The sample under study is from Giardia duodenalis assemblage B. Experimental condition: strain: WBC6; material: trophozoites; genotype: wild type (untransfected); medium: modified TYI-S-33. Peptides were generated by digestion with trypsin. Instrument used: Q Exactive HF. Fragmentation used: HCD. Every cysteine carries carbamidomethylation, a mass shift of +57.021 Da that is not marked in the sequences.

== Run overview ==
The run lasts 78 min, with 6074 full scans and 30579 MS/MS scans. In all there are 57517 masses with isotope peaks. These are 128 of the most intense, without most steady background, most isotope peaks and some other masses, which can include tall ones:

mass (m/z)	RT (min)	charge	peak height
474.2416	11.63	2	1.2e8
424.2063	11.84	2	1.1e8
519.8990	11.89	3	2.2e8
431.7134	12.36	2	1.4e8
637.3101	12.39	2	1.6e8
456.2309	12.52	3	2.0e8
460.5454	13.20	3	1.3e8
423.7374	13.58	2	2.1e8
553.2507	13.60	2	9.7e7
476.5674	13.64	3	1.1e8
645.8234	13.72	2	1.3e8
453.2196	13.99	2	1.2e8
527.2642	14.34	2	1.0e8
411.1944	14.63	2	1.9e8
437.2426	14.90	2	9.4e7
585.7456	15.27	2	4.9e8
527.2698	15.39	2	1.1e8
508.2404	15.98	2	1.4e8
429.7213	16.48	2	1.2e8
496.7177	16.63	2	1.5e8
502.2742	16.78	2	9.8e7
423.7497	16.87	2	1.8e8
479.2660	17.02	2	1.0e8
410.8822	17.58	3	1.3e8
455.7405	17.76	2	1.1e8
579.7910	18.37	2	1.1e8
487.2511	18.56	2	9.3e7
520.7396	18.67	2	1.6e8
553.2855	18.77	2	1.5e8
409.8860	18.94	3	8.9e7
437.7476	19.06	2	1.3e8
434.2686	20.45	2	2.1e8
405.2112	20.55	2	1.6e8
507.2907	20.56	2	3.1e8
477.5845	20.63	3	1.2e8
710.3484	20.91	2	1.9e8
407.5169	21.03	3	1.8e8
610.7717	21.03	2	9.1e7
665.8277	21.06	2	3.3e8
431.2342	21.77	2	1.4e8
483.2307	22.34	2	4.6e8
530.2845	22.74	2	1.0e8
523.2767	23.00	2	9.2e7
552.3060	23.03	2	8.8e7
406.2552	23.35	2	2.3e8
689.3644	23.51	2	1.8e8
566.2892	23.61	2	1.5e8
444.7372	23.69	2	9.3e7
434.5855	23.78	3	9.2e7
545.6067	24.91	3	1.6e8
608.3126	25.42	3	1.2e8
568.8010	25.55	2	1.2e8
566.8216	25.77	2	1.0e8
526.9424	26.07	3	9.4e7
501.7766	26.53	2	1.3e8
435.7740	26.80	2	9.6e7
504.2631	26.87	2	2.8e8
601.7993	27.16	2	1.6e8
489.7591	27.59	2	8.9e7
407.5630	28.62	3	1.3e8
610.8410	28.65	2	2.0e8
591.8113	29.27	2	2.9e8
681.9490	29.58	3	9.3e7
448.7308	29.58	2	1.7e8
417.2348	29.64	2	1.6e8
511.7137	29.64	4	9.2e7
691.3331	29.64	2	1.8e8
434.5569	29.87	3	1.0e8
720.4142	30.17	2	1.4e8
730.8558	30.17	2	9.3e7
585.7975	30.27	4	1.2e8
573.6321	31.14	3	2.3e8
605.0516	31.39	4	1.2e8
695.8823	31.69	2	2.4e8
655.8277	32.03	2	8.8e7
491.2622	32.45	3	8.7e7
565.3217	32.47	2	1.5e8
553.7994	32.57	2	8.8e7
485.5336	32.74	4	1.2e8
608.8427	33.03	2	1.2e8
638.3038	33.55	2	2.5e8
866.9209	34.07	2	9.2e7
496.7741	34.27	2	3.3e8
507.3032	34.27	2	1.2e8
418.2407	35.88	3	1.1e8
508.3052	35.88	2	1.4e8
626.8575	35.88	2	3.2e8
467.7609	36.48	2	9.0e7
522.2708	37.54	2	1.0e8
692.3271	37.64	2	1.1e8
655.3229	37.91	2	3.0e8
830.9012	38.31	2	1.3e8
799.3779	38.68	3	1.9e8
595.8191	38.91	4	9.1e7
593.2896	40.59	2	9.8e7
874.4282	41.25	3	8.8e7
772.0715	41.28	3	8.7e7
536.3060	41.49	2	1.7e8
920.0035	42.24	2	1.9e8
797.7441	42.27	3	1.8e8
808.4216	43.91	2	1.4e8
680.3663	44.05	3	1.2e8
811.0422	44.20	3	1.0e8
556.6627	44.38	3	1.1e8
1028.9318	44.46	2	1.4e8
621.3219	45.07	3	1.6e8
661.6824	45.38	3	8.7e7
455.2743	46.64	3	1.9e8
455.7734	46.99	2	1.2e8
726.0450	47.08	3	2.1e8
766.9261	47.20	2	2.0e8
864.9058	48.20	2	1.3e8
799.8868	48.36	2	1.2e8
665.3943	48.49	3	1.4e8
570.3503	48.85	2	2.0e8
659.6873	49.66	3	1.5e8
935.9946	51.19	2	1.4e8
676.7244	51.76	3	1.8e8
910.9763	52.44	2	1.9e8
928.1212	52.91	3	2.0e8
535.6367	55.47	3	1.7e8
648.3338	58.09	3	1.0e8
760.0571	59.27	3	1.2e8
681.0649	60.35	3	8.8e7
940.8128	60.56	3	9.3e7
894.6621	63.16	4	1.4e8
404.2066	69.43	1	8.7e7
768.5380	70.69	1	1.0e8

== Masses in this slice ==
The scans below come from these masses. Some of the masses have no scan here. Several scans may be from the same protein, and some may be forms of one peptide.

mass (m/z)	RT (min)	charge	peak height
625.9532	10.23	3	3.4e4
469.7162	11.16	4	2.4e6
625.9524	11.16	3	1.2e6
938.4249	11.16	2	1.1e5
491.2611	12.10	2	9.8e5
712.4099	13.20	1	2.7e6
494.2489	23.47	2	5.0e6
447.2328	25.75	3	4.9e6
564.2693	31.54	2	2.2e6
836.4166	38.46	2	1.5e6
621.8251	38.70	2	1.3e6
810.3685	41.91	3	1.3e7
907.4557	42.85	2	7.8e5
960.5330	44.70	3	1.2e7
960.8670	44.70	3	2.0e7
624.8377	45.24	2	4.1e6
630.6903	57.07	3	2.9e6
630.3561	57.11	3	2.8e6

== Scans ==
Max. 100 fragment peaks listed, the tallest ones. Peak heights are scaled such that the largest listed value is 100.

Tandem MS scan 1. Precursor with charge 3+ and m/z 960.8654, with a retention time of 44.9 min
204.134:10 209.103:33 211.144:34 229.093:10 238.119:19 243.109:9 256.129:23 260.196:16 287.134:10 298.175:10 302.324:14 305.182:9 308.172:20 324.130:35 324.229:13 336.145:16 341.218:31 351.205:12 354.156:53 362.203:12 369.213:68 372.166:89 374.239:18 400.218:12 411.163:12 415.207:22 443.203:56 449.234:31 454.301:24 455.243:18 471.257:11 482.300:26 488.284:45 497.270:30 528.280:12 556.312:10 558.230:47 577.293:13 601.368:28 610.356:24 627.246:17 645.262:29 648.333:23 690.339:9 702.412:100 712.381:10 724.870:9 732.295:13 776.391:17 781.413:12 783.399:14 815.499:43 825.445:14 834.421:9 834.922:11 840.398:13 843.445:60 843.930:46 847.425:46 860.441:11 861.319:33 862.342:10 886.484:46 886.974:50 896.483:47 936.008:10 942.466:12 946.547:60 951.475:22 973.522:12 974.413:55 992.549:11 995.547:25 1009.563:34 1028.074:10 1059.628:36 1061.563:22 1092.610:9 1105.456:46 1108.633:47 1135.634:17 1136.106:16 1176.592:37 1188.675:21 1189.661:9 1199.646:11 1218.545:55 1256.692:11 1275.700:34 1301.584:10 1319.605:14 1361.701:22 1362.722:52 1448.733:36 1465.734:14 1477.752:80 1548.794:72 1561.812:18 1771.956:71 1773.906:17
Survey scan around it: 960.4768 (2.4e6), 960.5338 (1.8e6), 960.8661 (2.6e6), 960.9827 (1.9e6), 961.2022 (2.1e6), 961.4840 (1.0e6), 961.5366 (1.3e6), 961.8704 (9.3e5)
Candidate: IPSAIQSQAIVPIISGKDTIAQAQSGTGK isolated at M+1, high
Peak identities: y2 204.13, b2 211.14, int(PSA-H2O) 238.12, int(PSA) 256.13, int(SQA) 287.13, b3 298.18, y3 305.18, int(PII) 324.23, a4 341.22, b4-H2O 351.21, y4 362.20, b4 369.21, int(SAIQ) 400.22, y9-H2O++ 415.21, y5 449.23, a5 454.30, b5 482.30, int(PSAIQ) 497.27, y6 577.29, b6 610.36, y7 648.33, y15++ 724.87, y8 776.39, y16++ 781.41, b8 825.45, y9 847.43, y18++ 886.48, b9 896.48, y19++ 936.01, y20++ 992.55, b10 1009.56, y21++ 1028.07, y11 1061.56, b11 1108.63, y12 1176.59, b12-NH3 1188.68, y24++ 1199.65, y14 1361.70, y15 1448.73, y16 1561.81, y18 1771.96

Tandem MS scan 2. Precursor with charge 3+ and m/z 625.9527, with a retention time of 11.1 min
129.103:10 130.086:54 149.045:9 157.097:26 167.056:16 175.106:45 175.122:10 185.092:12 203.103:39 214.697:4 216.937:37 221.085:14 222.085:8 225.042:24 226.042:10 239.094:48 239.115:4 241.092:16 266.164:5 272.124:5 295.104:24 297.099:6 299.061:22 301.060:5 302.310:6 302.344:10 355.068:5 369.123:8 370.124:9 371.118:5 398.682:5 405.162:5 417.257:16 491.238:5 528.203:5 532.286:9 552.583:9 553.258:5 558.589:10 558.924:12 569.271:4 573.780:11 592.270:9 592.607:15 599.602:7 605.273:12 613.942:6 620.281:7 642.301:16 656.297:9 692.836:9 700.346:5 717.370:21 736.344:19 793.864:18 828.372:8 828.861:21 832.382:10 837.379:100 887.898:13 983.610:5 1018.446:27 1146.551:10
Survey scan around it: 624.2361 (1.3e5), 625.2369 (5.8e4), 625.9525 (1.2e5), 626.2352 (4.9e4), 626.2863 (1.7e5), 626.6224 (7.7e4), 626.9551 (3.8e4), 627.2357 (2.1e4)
Candidate: TTSDSTHKGEDNADNKR, high
Peak identities: a2 175.11, y1 175.12, b2-H2O 185.09, b2 203.10, int(TH) 239.12, b3-H2O 272.12, b4 405.16, y3 417.26, y4 532.29, y15+++ 558.59, y15+++ isotope 558.92, y10++ 573.78, y16+++ 592.27, y16+++ isotope 592.61, precursor-NH3+++ 620.28, y11++ 642.30, y12++ 692.84, y6-NH3 700.35, y6 717.37, y13++ 736.34, y14++ 793.86, y15-H2O++ 828.37, y15-NH3++ 828.86, y7 832.38, y15++ 837.38, y16++ 887.90, y9 1018.45, y10 1146.55

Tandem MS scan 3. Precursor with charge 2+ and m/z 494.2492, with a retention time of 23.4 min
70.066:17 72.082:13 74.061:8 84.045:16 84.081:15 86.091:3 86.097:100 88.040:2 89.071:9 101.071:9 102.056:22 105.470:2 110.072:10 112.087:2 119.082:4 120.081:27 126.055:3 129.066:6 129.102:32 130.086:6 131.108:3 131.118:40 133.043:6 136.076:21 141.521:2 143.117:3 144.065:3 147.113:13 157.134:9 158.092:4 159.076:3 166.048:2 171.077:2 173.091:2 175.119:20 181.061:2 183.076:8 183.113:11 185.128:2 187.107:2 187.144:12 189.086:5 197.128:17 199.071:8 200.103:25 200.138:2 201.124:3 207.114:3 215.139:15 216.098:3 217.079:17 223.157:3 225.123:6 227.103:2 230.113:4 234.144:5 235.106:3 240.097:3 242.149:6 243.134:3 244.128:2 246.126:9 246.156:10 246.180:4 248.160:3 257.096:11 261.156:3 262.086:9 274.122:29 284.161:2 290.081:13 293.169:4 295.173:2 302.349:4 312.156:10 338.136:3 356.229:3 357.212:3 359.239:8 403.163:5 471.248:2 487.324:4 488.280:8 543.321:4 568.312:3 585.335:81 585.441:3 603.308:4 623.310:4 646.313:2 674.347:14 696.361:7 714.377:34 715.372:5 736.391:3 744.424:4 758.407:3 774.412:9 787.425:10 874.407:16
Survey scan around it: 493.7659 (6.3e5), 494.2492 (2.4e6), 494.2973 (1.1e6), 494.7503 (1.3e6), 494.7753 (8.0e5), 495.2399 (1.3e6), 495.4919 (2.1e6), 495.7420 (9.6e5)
Candidate: LCEPELAR, high
Protein: Vacuolar ATP synthase subunit E (QR46_0175, A0A132P0N7)
Peak identities: imm(P) 70.07, imm(E-H2O) 84.05, imm(L/I) 86.10, imm(E) 102.06, imm(R-NH3) 112.09, imm(C(cam)) 133.04, y1-NH3 158.09, y1 175.12, a2 246.13, y2 246.16, b2 274.12, y5++ 293.17, y3 359.24, b3 403.16, y4 488.28, y5-NH3 568.31, y5 585.34, y6-H2O 696.36, y6 714.38, y7 874.41

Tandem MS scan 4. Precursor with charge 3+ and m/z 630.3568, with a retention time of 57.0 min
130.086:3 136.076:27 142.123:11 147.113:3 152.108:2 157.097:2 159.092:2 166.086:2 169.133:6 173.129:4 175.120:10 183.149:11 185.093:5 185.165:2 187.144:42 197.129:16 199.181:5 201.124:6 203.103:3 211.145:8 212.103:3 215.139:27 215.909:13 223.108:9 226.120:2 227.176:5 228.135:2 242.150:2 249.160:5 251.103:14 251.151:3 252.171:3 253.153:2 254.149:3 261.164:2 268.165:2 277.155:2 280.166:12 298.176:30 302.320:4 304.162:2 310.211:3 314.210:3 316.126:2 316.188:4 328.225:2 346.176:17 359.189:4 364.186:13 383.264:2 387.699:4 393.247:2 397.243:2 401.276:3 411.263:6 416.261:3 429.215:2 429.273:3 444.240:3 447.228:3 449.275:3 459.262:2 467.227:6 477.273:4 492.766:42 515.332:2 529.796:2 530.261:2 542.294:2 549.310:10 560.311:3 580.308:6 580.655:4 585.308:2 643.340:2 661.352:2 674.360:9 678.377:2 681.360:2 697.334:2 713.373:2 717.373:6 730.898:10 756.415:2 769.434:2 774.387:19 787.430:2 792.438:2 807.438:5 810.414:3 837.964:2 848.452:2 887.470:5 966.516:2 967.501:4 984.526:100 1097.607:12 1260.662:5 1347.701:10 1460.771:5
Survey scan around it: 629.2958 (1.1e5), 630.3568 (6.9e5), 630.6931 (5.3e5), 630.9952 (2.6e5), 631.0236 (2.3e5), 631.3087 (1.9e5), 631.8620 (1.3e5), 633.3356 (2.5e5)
Candidate: ITTILSYLPLGHIYER, fairly high; ITTLLSYLPLGHIYER, very low
These differ only by I and L, which have the same mass.
Protein: Long-chain-fatty-acid--CoA ligase (QR46_1096, A0A132NXU2)
Peak identities (best match): imm(Y) 136.08, int(LS-CO) 173.13, y1 175.12, int(LP-CO) 183.15, int(TT-H2O) 185.09, a2 187.14, b2-H2O 197.13, int(IL-CO) 199.18, int(LS) 201.12, int(TT) 203.10, int(LP) 211.15, b2 215.14, int(SY-CO) 223.11, int(IL) 227.18, int(YL-CO) 249.16, int(SY) 251.10, int(HI) 251.15, int(PLG) 268.17, int(YL) 277.16, b3-H2O 298.18, y2 304.16, int(TIL-H2O) 310.21, int(ILS) 314.21, b3 316.19, int(TIL) 328.23, int(LSY-H2O) 346.18, y5++ 359.19, int(LSY) 364.19, y6++ 387.70, a4 401.28, b4-H2O 411.26, b4 429.27, y7++ 444.24, y3 467.23, int(ILSY) 477.27, y8++ 492.77, y9++ 549.31, y4 580.31, y11++ 674.36, y5 717.37, y12++ 730.90, y6 774.39, y13++ 787.43, b7 792.44, y14++ 837.96, y7 887.47, y8-H2O 966.52, y8-NH3 967.50, y8 984.53, y9 1097.61, y10 1260.66, y11 1347.70, y12 1460.77

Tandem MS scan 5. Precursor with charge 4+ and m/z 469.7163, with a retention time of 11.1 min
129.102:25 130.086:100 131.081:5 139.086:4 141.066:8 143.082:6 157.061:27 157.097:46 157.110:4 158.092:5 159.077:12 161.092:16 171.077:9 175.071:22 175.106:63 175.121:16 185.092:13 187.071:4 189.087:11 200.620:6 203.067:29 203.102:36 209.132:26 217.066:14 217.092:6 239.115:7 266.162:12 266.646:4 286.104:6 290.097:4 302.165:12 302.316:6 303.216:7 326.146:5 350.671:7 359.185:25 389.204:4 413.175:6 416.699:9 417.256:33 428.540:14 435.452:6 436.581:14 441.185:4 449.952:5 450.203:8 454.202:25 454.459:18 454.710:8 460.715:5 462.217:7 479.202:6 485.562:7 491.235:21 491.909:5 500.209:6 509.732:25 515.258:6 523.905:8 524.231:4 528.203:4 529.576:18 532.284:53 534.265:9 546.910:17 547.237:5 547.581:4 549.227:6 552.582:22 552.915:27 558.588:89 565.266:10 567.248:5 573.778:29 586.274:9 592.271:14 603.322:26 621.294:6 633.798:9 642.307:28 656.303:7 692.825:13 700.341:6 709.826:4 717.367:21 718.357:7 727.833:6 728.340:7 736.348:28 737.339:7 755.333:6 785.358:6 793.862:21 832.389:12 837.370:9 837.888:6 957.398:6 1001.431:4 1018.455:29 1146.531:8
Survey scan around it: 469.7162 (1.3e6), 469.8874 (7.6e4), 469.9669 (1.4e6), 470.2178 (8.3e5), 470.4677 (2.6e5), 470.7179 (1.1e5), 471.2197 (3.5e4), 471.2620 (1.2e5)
Same neutral mass as scan 2, in a different charge state and at about the same time. The peaks in common include that scan's y10++, y11++, y12++, y13++, y14++, y15++, y15+++ and y16+++.
Candidate: TTSDSTHKGEDNADNKR, high
Peak identities: y1-H2O 157.11, y1-NH3 158.09, int(GE-CO) 159.08, int(TS-CO) 161.09, int(TS-H2O) 171.08, int(SD-CO) 175.07, a2 175.11, y1 175.12, b2-H2O 185.09, int(GE) 187.07, int(TS) 189.09, y3-NH3++ 200.62, int(SD) 203.07, b2 203.10, y3++ 209.13, int(TH) 239.12, int(HK) 266.16, y4++ 266.65, int(SDS) 290.10, y5++ 302.17, y2 303.22, int(STH) 326.15, y6-NH3++ 350.67, y6++ 359.19, y7++ 416.70, y3 417.26, y11+++ 428.54, y12+++ 462.22, y13+++ 491.24, y9++ 509.73, y4-NH3 515.26, y14+++ 529.58, y4 532.28, y15+++ 558.59, y10-NH3++ 565.27, y10++ 573.78, y16+++ 592.27, y5 603.32, y11-NH3++ 633.80, y11++ 642.31, y12++ 692.83, y6-NH3 700.34, y6 717.37, y13-NH3++ 727.83, y13-NH3++ isotope 728.34, y13++ 736.35, y14-NH3++ 785.36, y14++ 793.86, y7 832.39, y15++ 837.37, y9-NH3 1001.43, y9 1018.46

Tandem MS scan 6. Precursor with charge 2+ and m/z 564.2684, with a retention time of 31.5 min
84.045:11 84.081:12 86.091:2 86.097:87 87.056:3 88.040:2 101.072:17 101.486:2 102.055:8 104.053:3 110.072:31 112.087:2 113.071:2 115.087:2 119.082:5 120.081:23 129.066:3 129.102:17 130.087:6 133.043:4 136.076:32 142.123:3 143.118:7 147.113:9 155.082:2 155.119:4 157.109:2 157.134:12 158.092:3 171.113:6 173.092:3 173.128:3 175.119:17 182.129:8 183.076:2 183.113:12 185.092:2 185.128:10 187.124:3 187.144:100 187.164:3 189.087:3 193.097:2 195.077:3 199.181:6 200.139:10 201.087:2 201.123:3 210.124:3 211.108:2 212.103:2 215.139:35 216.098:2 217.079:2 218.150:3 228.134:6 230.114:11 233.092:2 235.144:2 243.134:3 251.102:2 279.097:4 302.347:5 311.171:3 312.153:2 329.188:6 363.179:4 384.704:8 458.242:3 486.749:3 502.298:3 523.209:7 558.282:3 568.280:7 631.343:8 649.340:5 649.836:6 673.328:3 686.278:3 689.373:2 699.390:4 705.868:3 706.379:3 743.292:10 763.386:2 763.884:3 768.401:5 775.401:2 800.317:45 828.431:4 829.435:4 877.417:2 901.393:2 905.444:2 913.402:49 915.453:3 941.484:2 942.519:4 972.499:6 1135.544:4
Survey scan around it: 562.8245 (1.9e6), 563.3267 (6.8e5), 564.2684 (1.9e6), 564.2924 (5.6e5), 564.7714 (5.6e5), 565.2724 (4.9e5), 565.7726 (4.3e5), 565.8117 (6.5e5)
Candidate: TILGGYCMGR, high
Protein: Long-chain-fatty-acid--CoA ligase (QR46_1096, A0A132NXU2)
Peak identities: imm(L/I) 86.10, imm(M) 104.05, imm(R-NH3) 112.09, imm(C(cam)) 133.04, imm(Y) 136.08, int(LG-CO) 143.12, y1-H2O 157.11, y1-NH3 158.09, int(LG) 171.11, y1 175.12, a2 187.14, b2 215.14, int(LGG) 228.13, y3 363.18, y4 523.21, y5 686.28, y6 743.29, y7 800.32, y8 913.40

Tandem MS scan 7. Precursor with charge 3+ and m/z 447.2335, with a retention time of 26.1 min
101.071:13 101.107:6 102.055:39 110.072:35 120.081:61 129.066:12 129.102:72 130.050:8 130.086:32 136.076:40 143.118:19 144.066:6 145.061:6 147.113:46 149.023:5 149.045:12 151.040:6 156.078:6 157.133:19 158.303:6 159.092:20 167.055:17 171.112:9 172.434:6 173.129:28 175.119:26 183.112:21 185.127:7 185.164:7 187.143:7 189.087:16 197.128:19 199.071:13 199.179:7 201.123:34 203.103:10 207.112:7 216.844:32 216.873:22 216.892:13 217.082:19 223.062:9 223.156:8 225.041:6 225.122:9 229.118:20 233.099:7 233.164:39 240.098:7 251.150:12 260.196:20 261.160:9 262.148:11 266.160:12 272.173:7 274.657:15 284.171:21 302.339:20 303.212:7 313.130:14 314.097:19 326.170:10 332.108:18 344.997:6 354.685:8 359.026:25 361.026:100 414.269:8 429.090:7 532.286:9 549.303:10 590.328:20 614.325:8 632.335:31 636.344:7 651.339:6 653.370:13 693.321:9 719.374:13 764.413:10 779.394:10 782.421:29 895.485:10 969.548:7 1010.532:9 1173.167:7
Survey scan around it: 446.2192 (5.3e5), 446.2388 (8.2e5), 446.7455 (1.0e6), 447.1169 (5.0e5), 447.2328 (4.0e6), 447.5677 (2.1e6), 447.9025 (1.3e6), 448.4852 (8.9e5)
Candidate: LDTDIEQQIHK, high
Peak identities: imm(Q) 101.07, imm(K) 101.11, imm(E) 102.06, imm(H) 110.07, y1-H2O 129.10, y1-NH3 130.09, y1 147.11, a2 201.12, b2 229.12, y2-H2O 266.16, y2 284.17, y5-NH3 636.34, y5 653.37, y6-H2O 764.41, y6 782.42, y7 895.49, y8 1010.53

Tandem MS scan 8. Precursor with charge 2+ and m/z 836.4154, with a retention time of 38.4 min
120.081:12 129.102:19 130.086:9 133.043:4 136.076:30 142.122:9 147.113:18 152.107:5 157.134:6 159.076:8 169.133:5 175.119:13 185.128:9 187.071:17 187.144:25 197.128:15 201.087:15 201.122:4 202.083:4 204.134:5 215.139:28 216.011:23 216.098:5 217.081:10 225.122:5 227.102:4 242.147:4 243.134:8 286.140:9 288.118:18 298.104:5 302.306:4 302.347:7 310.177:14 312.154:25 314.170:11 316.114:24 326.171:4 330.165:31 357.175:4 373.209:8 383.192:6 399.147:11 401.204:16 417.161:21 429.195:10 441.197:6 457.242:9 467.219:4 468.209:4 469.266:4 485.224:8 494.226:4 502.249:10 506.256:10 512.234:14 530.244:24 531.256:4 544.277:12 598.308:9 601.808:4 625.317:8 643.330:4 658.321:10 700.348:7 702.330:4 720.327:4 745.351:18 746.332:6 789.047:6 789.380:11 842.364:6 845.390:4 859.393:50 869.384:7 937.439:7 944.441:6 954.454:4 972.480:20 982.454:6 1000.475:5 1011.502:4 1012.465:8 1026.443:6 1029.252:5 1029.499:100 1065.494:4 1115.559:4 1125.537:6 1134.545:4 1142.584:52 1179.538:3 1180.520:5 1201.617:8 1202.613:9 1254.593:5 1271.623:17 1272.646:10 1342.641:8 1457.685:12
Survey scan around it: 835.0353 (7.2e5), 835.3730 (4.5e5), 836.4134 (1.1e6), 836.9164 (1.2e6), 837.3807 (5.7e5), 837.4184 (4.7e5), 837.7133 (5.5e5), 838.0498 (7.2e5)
Candidate: LTDAELGINSNSFYK, high
Protein: Long-chain-fatty-acid--CoA ligase (QR46_1096, A0A132NXU2)
Peak identities: imm(F) 120.08, y1-H2O 129.10, y1-NH3 130.09, imm(Y) 136.08, y1 147.11, int(DA-CO) 159.08, int(DA) 187.07, a2 187.14, b2-H2O 197.13, int(AE) 201.09, int(NS) 202.08, b2 215.14, int(TD) 217.08, int(EL-H2O) 225.12, int(EL) 243.13, int(TDA) 288.12, int(DAE-H2O) 298.10, y2 310.18, b3-H2O 312.15, int(AEL) 314.17, int(DAE) 316.11, b3 330.17, a4 373.21, b4-H2O 383.19, b4 401.20, int(TDAE) 417.16, int(DAEL) 429.20, y3 457.24, a5 502.25, b5-H2O 512.23, b5 530.24, y4 544.28, b6-H2O 625.32, b6 643.33, y5 658.32, b7 700.35, y6 745.35, y7-NH3 842.36, y7 859.39, y8-H2O 954.45, y8 972.48, y9-H2O 1011.50, y9-NH3 1012.47, y9 1029.50, y10 1142.58, y11-NH3 1254.59, y11 1271.62, y13 1457.69

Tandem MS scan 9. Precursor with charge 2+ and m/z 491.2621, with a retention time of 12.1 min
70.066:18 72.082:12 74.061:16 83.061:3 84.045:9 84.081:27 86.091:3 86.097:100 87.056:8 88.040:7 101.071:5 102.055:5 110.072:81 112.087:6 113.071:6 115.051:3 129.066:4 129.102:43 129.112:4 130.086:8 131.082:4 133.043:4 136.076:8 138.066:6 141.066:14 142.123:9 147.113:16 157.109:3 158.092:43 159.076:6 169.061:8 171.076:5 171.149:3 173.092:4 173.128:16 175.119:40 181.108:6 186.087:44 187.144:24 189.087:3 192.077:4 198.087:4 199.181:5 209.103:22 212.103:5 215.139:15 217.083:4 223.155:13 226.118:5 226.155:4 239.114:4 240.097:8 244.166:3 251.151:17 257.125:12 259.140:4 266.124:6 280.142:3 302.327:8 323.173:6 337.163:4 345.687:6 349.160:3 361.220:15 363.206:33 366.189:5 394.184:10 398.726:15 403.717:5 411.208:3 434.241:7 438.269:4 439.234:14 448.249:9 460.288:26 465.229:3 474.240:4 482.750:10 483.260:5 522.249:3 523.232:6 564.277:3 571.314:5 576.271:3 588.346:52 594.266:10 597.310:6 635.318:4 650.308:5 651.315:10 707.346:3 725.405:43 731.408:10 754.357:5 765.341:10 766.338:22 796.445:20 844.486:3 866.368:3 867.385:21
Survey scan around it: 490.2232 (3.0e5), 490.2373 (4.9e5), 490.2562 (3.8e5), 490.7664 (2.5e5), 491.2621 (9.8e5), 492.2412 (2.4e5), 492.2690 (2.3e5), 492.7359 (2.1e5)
Candidate: NAAHQVSVR, fairly high
Peak identities: imm(V) 72.08, imm(Q-NH3) 84.05, a1 87.06, imm(Q) 101.07, imm(H) 110.07, imm(R-NH3) 112.09, imm(R) 129.11, y1-H2O 157.11, a2 158.09, b2-NH3 169.06, y1 175.12, int(AH-CO) 181.11, b2 186.09, int(AH) 209.10, b3-H2O 239.11, b3-NH3 240.10, b3 257.13, int(HQ) 266.12, int(AAH) 280.14, int(AHQ) 337.16, y3 361.22, y6++ 363.21, a4 366.19, b4 394.18, y7++ 398.73, y8++ 434.24, y4 460.29, precursor-NH3++ 482.75, y5-NH3 571.31, y5 588.35, y6 725.41, y7 796.45

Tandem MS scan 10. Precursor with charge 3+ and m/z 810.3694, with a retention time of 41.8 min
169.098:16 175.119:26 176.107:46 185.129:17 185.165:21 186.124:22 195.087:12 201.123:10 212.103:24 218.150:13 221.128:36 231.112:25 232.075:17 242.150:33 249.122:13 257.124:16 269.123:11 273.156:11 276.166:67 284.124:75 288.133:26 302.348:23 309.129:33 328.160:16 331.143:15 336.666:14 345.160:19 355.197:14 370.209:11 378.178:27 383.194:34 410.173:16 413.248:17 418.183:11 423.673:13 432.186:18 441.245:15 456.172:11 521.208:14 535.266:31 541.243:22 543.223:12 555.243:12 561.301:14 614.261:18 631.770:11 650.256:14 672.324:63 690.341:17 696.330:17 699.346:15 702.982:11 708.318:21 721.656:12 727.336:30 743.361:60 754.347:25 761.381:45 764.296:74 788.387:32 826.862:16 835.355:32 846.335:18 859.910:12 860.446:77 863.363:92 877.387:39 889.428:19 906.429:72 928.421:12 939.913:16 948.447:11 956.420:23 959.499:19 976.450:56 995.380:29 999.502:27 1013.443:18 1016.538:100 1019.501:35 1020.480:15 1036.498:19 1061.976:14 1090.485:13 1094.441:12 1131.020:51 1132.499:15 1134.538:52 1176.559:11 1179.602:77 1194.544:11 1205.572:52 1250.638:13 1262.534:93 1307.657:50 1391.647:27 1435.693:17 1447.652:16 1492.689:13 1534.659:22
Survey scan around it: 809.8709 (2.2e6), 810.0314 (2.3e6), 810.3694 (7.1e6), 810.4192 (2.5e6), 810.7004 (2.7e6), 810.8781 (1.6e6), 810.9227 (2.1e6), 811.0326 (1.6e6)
Candidate: FTGPNGTTCTWADLYAHCSIR isolated at M+1, high
Peak identities: y1 175.12, a2 221.13, b2-H2O 231.11, b2 249.12, int(GPN) 269.12, b3-H2O 288.13, y5++ 336.67, y4 535.27, y5 672.32, y11++ 696.33, y18+++ 708.32, y6 743.36, y13++ 826.86, y14++ 877.39, y7 906.43, y16++ 956.42, y17++ 1013.44, y8 1019.50, y18++ 1061.98, y19++ 1090.49, y20-NH3++ 1132.50, y9 1134.54, y10 1205.57, y11 1391.65, y12 1492.69

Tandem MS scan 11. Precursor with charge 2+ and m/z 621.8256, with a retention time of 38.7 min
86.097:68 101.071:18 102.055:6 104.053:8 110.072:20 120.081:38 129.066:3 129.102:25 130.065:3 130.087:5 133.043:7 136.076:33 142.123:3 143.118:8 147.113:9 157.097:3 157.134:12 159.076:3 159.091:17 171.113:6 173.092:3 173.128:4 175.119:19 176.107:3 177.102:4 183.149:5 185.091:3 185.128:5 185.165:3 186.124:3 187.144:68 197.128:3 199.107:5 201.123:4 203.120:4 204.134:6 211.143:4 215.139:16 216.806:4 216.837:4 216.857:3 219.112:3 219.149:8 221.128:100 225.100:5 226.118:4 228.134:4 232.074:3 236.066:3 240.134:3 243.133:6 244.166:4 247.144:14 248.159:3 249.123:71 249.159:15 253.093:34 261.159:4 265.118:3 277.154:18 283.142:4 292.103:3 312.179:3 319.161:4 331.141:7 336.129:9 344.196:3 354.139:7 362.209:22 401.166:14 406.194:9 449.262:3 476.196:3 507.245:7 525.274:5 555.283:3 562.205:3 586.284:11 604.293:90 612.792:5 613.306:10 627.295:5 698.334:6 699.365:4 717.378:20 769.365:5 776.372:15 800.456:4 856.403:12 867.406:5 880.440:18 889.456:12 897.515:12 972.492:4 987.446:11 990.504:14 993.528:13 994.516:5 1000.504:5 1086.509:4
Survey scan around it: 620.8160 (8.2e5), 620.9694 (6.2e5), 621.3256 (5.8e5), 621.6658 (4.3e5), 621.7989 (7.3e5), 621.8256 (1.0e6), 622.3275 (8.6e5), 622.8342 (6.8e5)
Candidate: TFLYIPTSDGK isolated at M+1, high
Peak identities: imm(L/I) 86.10, imm(F) 120.08, y1-H2O 129.10, y1-NH3 130.09, imm(Y) 136.08, y1 147.11, int(PT-CO) 171.11, int(IP-CO) 183.15, y2-H2O 186.12, int(PT) 199.11, y2 204.13, int(IP) 211.14, a2 221.13, b2 249.12, int(LY-CO) 249.16, int(FL) 261.16, int(LY) 277.15, y3 319.16, b3-H2O 344.20, b3 362.21, int(PTSD) 401.17, y4 406.19, y5 507.25, b4 525.27, y6-H2O 586.28, y6 604.29, y7-H2O 699.37, y7 717.38, y8 880.44, y9 993.53

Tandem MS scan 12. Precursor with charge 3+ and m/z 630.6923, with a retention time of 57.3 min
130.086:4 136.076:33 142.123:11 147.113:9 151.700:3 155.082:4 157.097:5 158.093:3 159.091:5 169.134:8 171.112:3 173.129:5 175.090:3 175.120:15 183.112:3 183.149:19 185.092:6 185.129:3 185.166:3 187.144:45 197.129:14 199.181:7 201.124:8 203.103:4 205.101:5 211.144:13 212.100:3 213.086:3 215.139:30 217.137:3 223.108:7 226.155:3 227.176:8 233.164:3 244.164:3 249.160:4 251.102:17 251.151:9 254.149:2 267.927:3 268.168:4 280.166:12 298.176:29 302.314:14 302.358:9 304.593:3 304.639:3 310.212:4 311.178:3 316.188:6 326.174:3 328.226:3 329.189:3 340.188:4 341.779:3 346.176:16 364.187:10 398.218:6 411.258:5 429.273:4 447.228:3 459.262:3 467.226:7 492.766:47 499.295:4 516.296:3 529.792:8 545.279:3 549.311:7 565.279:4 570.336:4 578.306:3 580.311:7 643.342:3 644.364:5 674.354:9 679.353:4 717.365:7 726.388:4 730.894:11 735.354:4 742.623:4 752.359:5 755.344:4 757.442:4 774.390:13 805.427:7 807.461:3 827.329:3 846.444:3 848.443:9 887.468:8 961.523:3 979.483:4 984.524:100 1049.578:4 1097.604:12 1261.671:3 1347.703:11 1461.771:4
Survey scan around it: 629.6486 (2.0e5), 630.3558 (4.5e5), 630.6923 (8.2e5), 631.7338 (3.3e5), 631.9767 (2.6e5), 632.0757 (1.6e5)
Candidate: ITTILSYLPLGHIYER isolated at M+1, fairly high; ITTLLSYLPLGHIYER isolated at M+1, very low
These differ only by I and L, which have the same mass.
Protein: Long-chain-fatty-acid--CoA ligase (QR46_1096, A0A132NXU2)
Peak identities (best match): imm(Y) 136.08, y1-NH3 158.09, int(LG) 171.11, int(LS-CO) 173.13, y1 175.12, int(LS-H2O) 183.11, int(LP-CO) 183.15, int(TT-H2O) 185.09, a2 187.14, b2-H2O 197.13, int(IL-CO) 199.18, int(LS) 201.12, int(TT) 203.10, int(LP) 211.14, b2 215.14, int(SY-CO) 223.11, int(IL) 227.18, int(SY) 251.10, int(HI) 251.15, int(PLG) 268.17, b3-H2O 298.18, int(TIL-H2O) 310.21, b3 316.19, int(TIL) 328.23, int(LSY-H2O) 346.18, int(LSY) 364.19, b4-H2O 411.26, b4 429.27, y3 467.23, y8++ 492.77, y9++ 549.31, y4 580.31, y11++ 674.35, y5 717.37, y12++ 730.89, y6 774.39, y7 887.47, y8 984.52, y9 1097.60, y11 1347.70

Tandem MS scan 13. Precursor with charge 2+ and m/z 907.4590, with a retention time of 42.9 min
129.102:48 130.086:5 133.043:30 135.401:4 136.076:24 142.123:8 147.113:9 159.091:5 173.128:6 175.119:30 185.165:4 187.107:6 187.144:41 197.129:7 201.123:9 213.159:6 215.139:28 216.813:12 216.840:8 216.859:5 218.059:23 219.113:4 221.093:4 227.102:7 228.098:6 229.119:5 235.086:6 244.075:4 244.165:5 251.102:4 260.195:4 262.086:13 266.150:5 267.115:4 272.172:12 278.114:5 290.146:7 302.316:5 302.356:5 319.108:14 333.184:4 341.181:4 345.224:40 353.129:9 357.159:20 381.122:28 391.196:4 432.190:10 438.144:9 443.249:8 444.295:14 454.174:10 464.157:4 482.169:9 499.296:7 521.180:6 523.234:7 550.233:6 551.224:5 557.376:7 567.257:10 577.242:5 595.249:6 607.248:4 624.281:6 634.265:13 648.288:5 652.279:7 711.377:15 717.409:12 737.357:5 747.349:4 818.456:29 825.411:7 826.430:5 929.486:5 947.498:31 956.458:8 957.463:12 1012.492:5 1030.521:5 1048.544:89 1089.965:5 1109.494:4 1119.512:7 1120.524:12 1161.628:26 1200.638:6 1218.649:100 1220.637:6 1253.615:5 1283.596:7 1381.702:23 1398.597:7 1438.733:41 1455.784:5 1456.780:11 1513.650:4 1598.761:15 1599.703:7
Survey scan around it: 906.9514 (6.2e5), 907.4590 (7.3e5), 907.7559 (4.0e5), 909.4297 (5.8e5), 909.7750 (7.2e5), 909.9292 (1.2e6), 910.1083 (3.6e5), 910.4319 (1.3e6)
Candidate: ITCGYGLTETCLVGLR isolated at M+1, high
Protein: Long-chain-fatty-acid--CoA ligase (QR46_1096, A0A132NXU2)
Peak identities: imm(C(cam)) 133.04, imm(Y) 136.08, y1 175.12, int(LV-CO) 185.17, a2 187.14, b2-H2O 197.13, int(LV) 213.16, b2 215.14, int(CG) 218.06, int(GY) 221.09, int(TC-H2O) 244.08, int(TC) 262.09, int(GYG) 278.11, int(TCG) 319.11, y3 345.22, b3-H2O 357.16, int(CGY) 381.12, int(GYGL) 391.20, b4 432.19, int(CGYG) 438.14, y4 444.30, int(TCGY) 482.17, y5 557.38, a5 567.26, b5-H2O 577.24, b5 595.25, a6 624.28, b6-H2O 634.27, b6 652.28, y6 717.41, b7-H2O 747.35, y7 818.46, y8-H2O 929.49, y8 947.50, y9 1048.54, y10 1161.63, y11-H2O 1200.64, y11 1218.65, y12 1381.70, y13 1438.73, y14 1598.76

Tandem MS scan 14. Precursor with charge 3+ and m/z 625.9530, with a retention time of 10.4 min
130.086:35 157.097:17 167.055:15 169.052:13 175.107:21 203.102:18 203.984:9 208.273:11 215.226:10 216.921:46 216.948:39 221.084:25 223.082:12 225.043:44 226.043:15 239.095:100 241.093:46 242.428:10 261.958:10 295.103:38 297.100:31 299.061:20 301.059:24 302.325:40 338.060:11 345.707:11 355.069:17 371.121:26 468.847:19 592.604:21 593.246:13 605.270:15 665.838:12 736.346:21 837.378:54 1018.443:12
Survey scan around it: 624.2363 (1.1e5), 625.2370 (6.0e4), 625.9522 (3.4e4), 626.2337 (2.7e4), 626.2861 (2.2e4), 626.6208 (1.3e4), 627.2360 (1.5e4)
The same precursor as scan 2. Shared peaks include that scan's b2, y9, y13++ and y15++.
Candidate: TTSDSTHKGEDNADNKR, fairly high
Peak identities: a2 175.11, b2 203.10, b6 593.25, y13++ 736.35, y15++ 837.38, y9 1018.44

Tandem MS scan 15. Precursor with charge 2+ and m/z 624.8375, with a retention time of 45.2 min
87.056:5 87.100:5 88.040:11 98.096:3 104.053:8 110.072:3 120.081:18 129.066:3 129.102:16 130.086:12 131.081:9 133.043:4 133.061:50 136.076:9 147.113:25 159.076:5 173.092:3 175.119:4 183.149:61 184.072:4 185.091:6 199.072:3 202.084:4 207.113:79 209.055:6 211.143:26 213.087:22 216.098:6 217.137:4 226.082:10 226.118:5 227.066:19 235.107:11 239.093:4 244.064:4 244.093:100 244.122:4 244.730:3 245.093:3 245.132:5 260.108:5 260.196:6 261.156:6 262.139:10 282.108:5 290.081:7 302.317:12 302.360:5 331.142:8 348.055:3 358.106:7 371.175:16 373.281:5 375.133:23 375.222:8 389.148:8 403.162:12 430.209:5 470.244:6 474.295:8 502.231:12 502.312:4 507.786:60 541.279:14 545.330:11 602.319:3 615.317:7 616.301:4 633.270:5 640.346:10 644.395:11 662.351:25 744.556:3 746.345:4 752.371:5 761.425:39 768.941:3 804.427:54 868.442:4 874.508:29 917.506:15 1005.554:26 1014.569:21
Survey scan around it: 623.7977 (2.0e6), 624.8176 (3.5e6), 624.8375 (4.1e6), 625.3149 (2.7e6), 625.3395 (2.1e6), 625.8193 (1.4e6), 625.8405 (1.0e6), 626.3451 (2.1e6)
Candidate: SFPICVAVLDK, high
Protein: Long-chain-fatty-acid--CoA ligase (QR46_1096, A0A132NXU2)
Peak identities: imm(D) 88.04, imm(F) 120.08, y1-H2O 129.10, y1-NH3 130.09, imm(C(cam)) 133.04, y1 147.11, a2 207.11, b2 235.11, y2 262.14, int(CVA) 331.14, int(PIC) 371.18, y3 375.22, int(CVAV) 430.21, int(PICV) 470.24, y4 474.30, y9++ 507.79, int(PICVA) 541.28, y5 545.33, int(PICVAV) 640.35, y6 644.40, y7 804.43, y8 917.51, y9 1014.57
Probably co-isolated: DQMLVCELIK/2 at m/z 624.82, with b2 244.09, y2 260.20, y3 373.28, b3 375.13, y5 662.35, y6 761.43, y7 874.51

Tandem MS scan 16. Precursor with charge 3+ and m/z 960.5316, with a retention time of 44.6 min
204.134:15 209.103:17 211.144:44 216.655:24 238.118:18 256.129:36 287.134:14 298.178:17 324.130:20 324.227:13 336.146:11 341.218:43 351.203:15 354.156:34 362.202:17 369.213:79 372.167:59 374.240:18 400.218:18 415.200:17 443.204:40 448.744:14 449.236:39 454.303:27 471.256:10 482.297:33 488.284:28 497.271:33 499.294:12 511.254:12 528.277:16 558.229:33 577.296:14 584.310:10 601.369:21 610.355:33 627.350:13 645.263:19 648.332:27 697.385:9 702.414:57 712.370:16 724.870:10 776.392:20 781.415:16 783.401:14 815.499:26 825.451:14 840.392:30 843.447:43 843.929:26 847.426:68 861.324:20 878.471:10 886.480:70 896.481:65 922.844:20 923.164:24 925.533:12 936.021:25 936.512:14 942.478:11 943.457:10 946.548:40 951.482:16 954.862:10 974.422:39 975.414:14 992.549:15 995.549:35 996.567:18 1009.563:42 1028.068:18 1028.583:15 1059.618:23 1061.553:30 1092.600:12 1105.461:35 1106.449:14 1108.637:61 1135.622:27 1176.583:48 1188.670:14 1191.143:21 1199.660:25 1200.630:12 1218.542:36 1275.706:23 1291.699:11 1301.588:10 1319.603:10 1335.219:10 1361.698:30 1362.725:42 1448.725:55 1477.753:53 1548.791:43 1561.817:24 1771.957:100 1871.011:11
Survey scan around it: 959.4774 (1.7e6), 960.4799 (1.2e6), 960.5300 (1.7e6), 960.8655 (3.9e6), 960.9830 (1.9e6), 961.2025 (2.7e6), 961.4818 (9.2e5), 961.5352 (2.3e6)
Candidate: IPSAIQSQAIVPIISGKDTIAQAQSGTGK, high
Peak identities: y2 204.13, b2 211.14, int(PSA-H2O) 238.12, int(PSA) 256.13, int(SQA) 287.13, b3 298.18, int(PII) 324.23, a4 341.22, b4-H2O 351.20, y4 362.20, b4 369.21, int(SAIQ) 400.22, y5 449.24, a5 454.30, b5 482.30, int(PSAIQ) 497.27, y6 577.30, b6 610.36, y7 648.33, b7 697.39, y15++ 724.87, y8 776.39, y16++ 781.42, b8 825.45, y9 847.43, b9-H2O 878.47, y18++ 886.48, b9 896.48, y28+++ 922.84, y19++ 936.02, precursor-NH3+++ 954.86, y20++ 992.55, b10 1009.56, y21++ 1028.07, y11 1061.55, b11 1108.64, y23++ 1135.62, y12 1176.58, b12-NH3 1188.67, y24-NH3++ 1191.14, y24++ 1199.66, y26++ 1291.70, y27++ 1335.22, y14 1361.70, y15 1448.73, y16 1561.82, y18 1771.96, y19 1871.01

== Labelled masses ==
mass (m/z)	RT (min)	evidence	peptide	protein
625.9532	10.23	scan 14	TTSDSTHKGEDNADNKR	-
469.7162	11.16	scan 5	TTSDSTHKGEDNADNKR	-
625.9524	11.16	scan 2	TTSDSTHKGEDNADNKR	-
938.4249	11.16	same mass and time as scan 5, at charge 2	TTSDSTHKGEDNADNKR	-
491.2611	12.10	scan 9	NAAHQVSVR	-
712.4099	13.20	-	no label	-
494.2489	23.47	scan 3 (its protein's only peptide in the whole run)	LCEPELAR	Vacuolar ATP synthase subunit E (A0A132P0N7) (rests on one peptide)
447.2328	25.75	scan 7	LDTDIEQQIHK	-
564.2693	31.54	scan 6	TILGGYCMGR	Long-chain-fatty-acid--CoA ligase (A0A132NXU2)
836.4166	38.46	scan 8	LTDAELGINSNSFYK	Long-chain-fatty-acid--CoA ligase (A0A132NXU2)
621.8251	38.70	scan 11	TFLYIPTSDGK isolated at M+1	-
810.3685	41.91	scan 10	FTGPNGTTCTWADLYAHCSIR isolated at M+1	-
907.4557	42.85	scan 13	ITCGYGLTETCLVGLR isolated at M+1	Long-chain-fatty-acid--CoA ligase (A0A132NXU2)
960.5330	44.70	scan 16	IPSAIQSQAIVPIISGKDTIAQAQSGTGK	-
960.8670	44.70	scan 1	IPSAIQSQAIVPIISGKDTIAQAQSGTGK isolated at M+1	-
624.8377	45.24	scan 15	SFPICVAVLDK	Long-chain-fatty-acid--CoA ligase (A0A132NXU2)
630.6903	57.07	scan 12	ITTILSYLPLGHIYER isolated at M+1	Long-chain-fatty-acid--CoA ligase (A0A132NXU2)
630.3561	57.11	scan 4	ITTILSYLPLGHIYER	Long-chain-fatty-acid--CoA ligase (A0A132NXU2)

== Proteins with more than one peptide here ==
- Scans 4, 6, 8, 12, 13 and 15: 5 peptides of Long-chain-fatty-acid--CoA ligase (QR46_1096, A0A132NXU2). These scans cover residues 208-222, 339-348, 362-377, 505-520 and 647-657 of its 756 residues.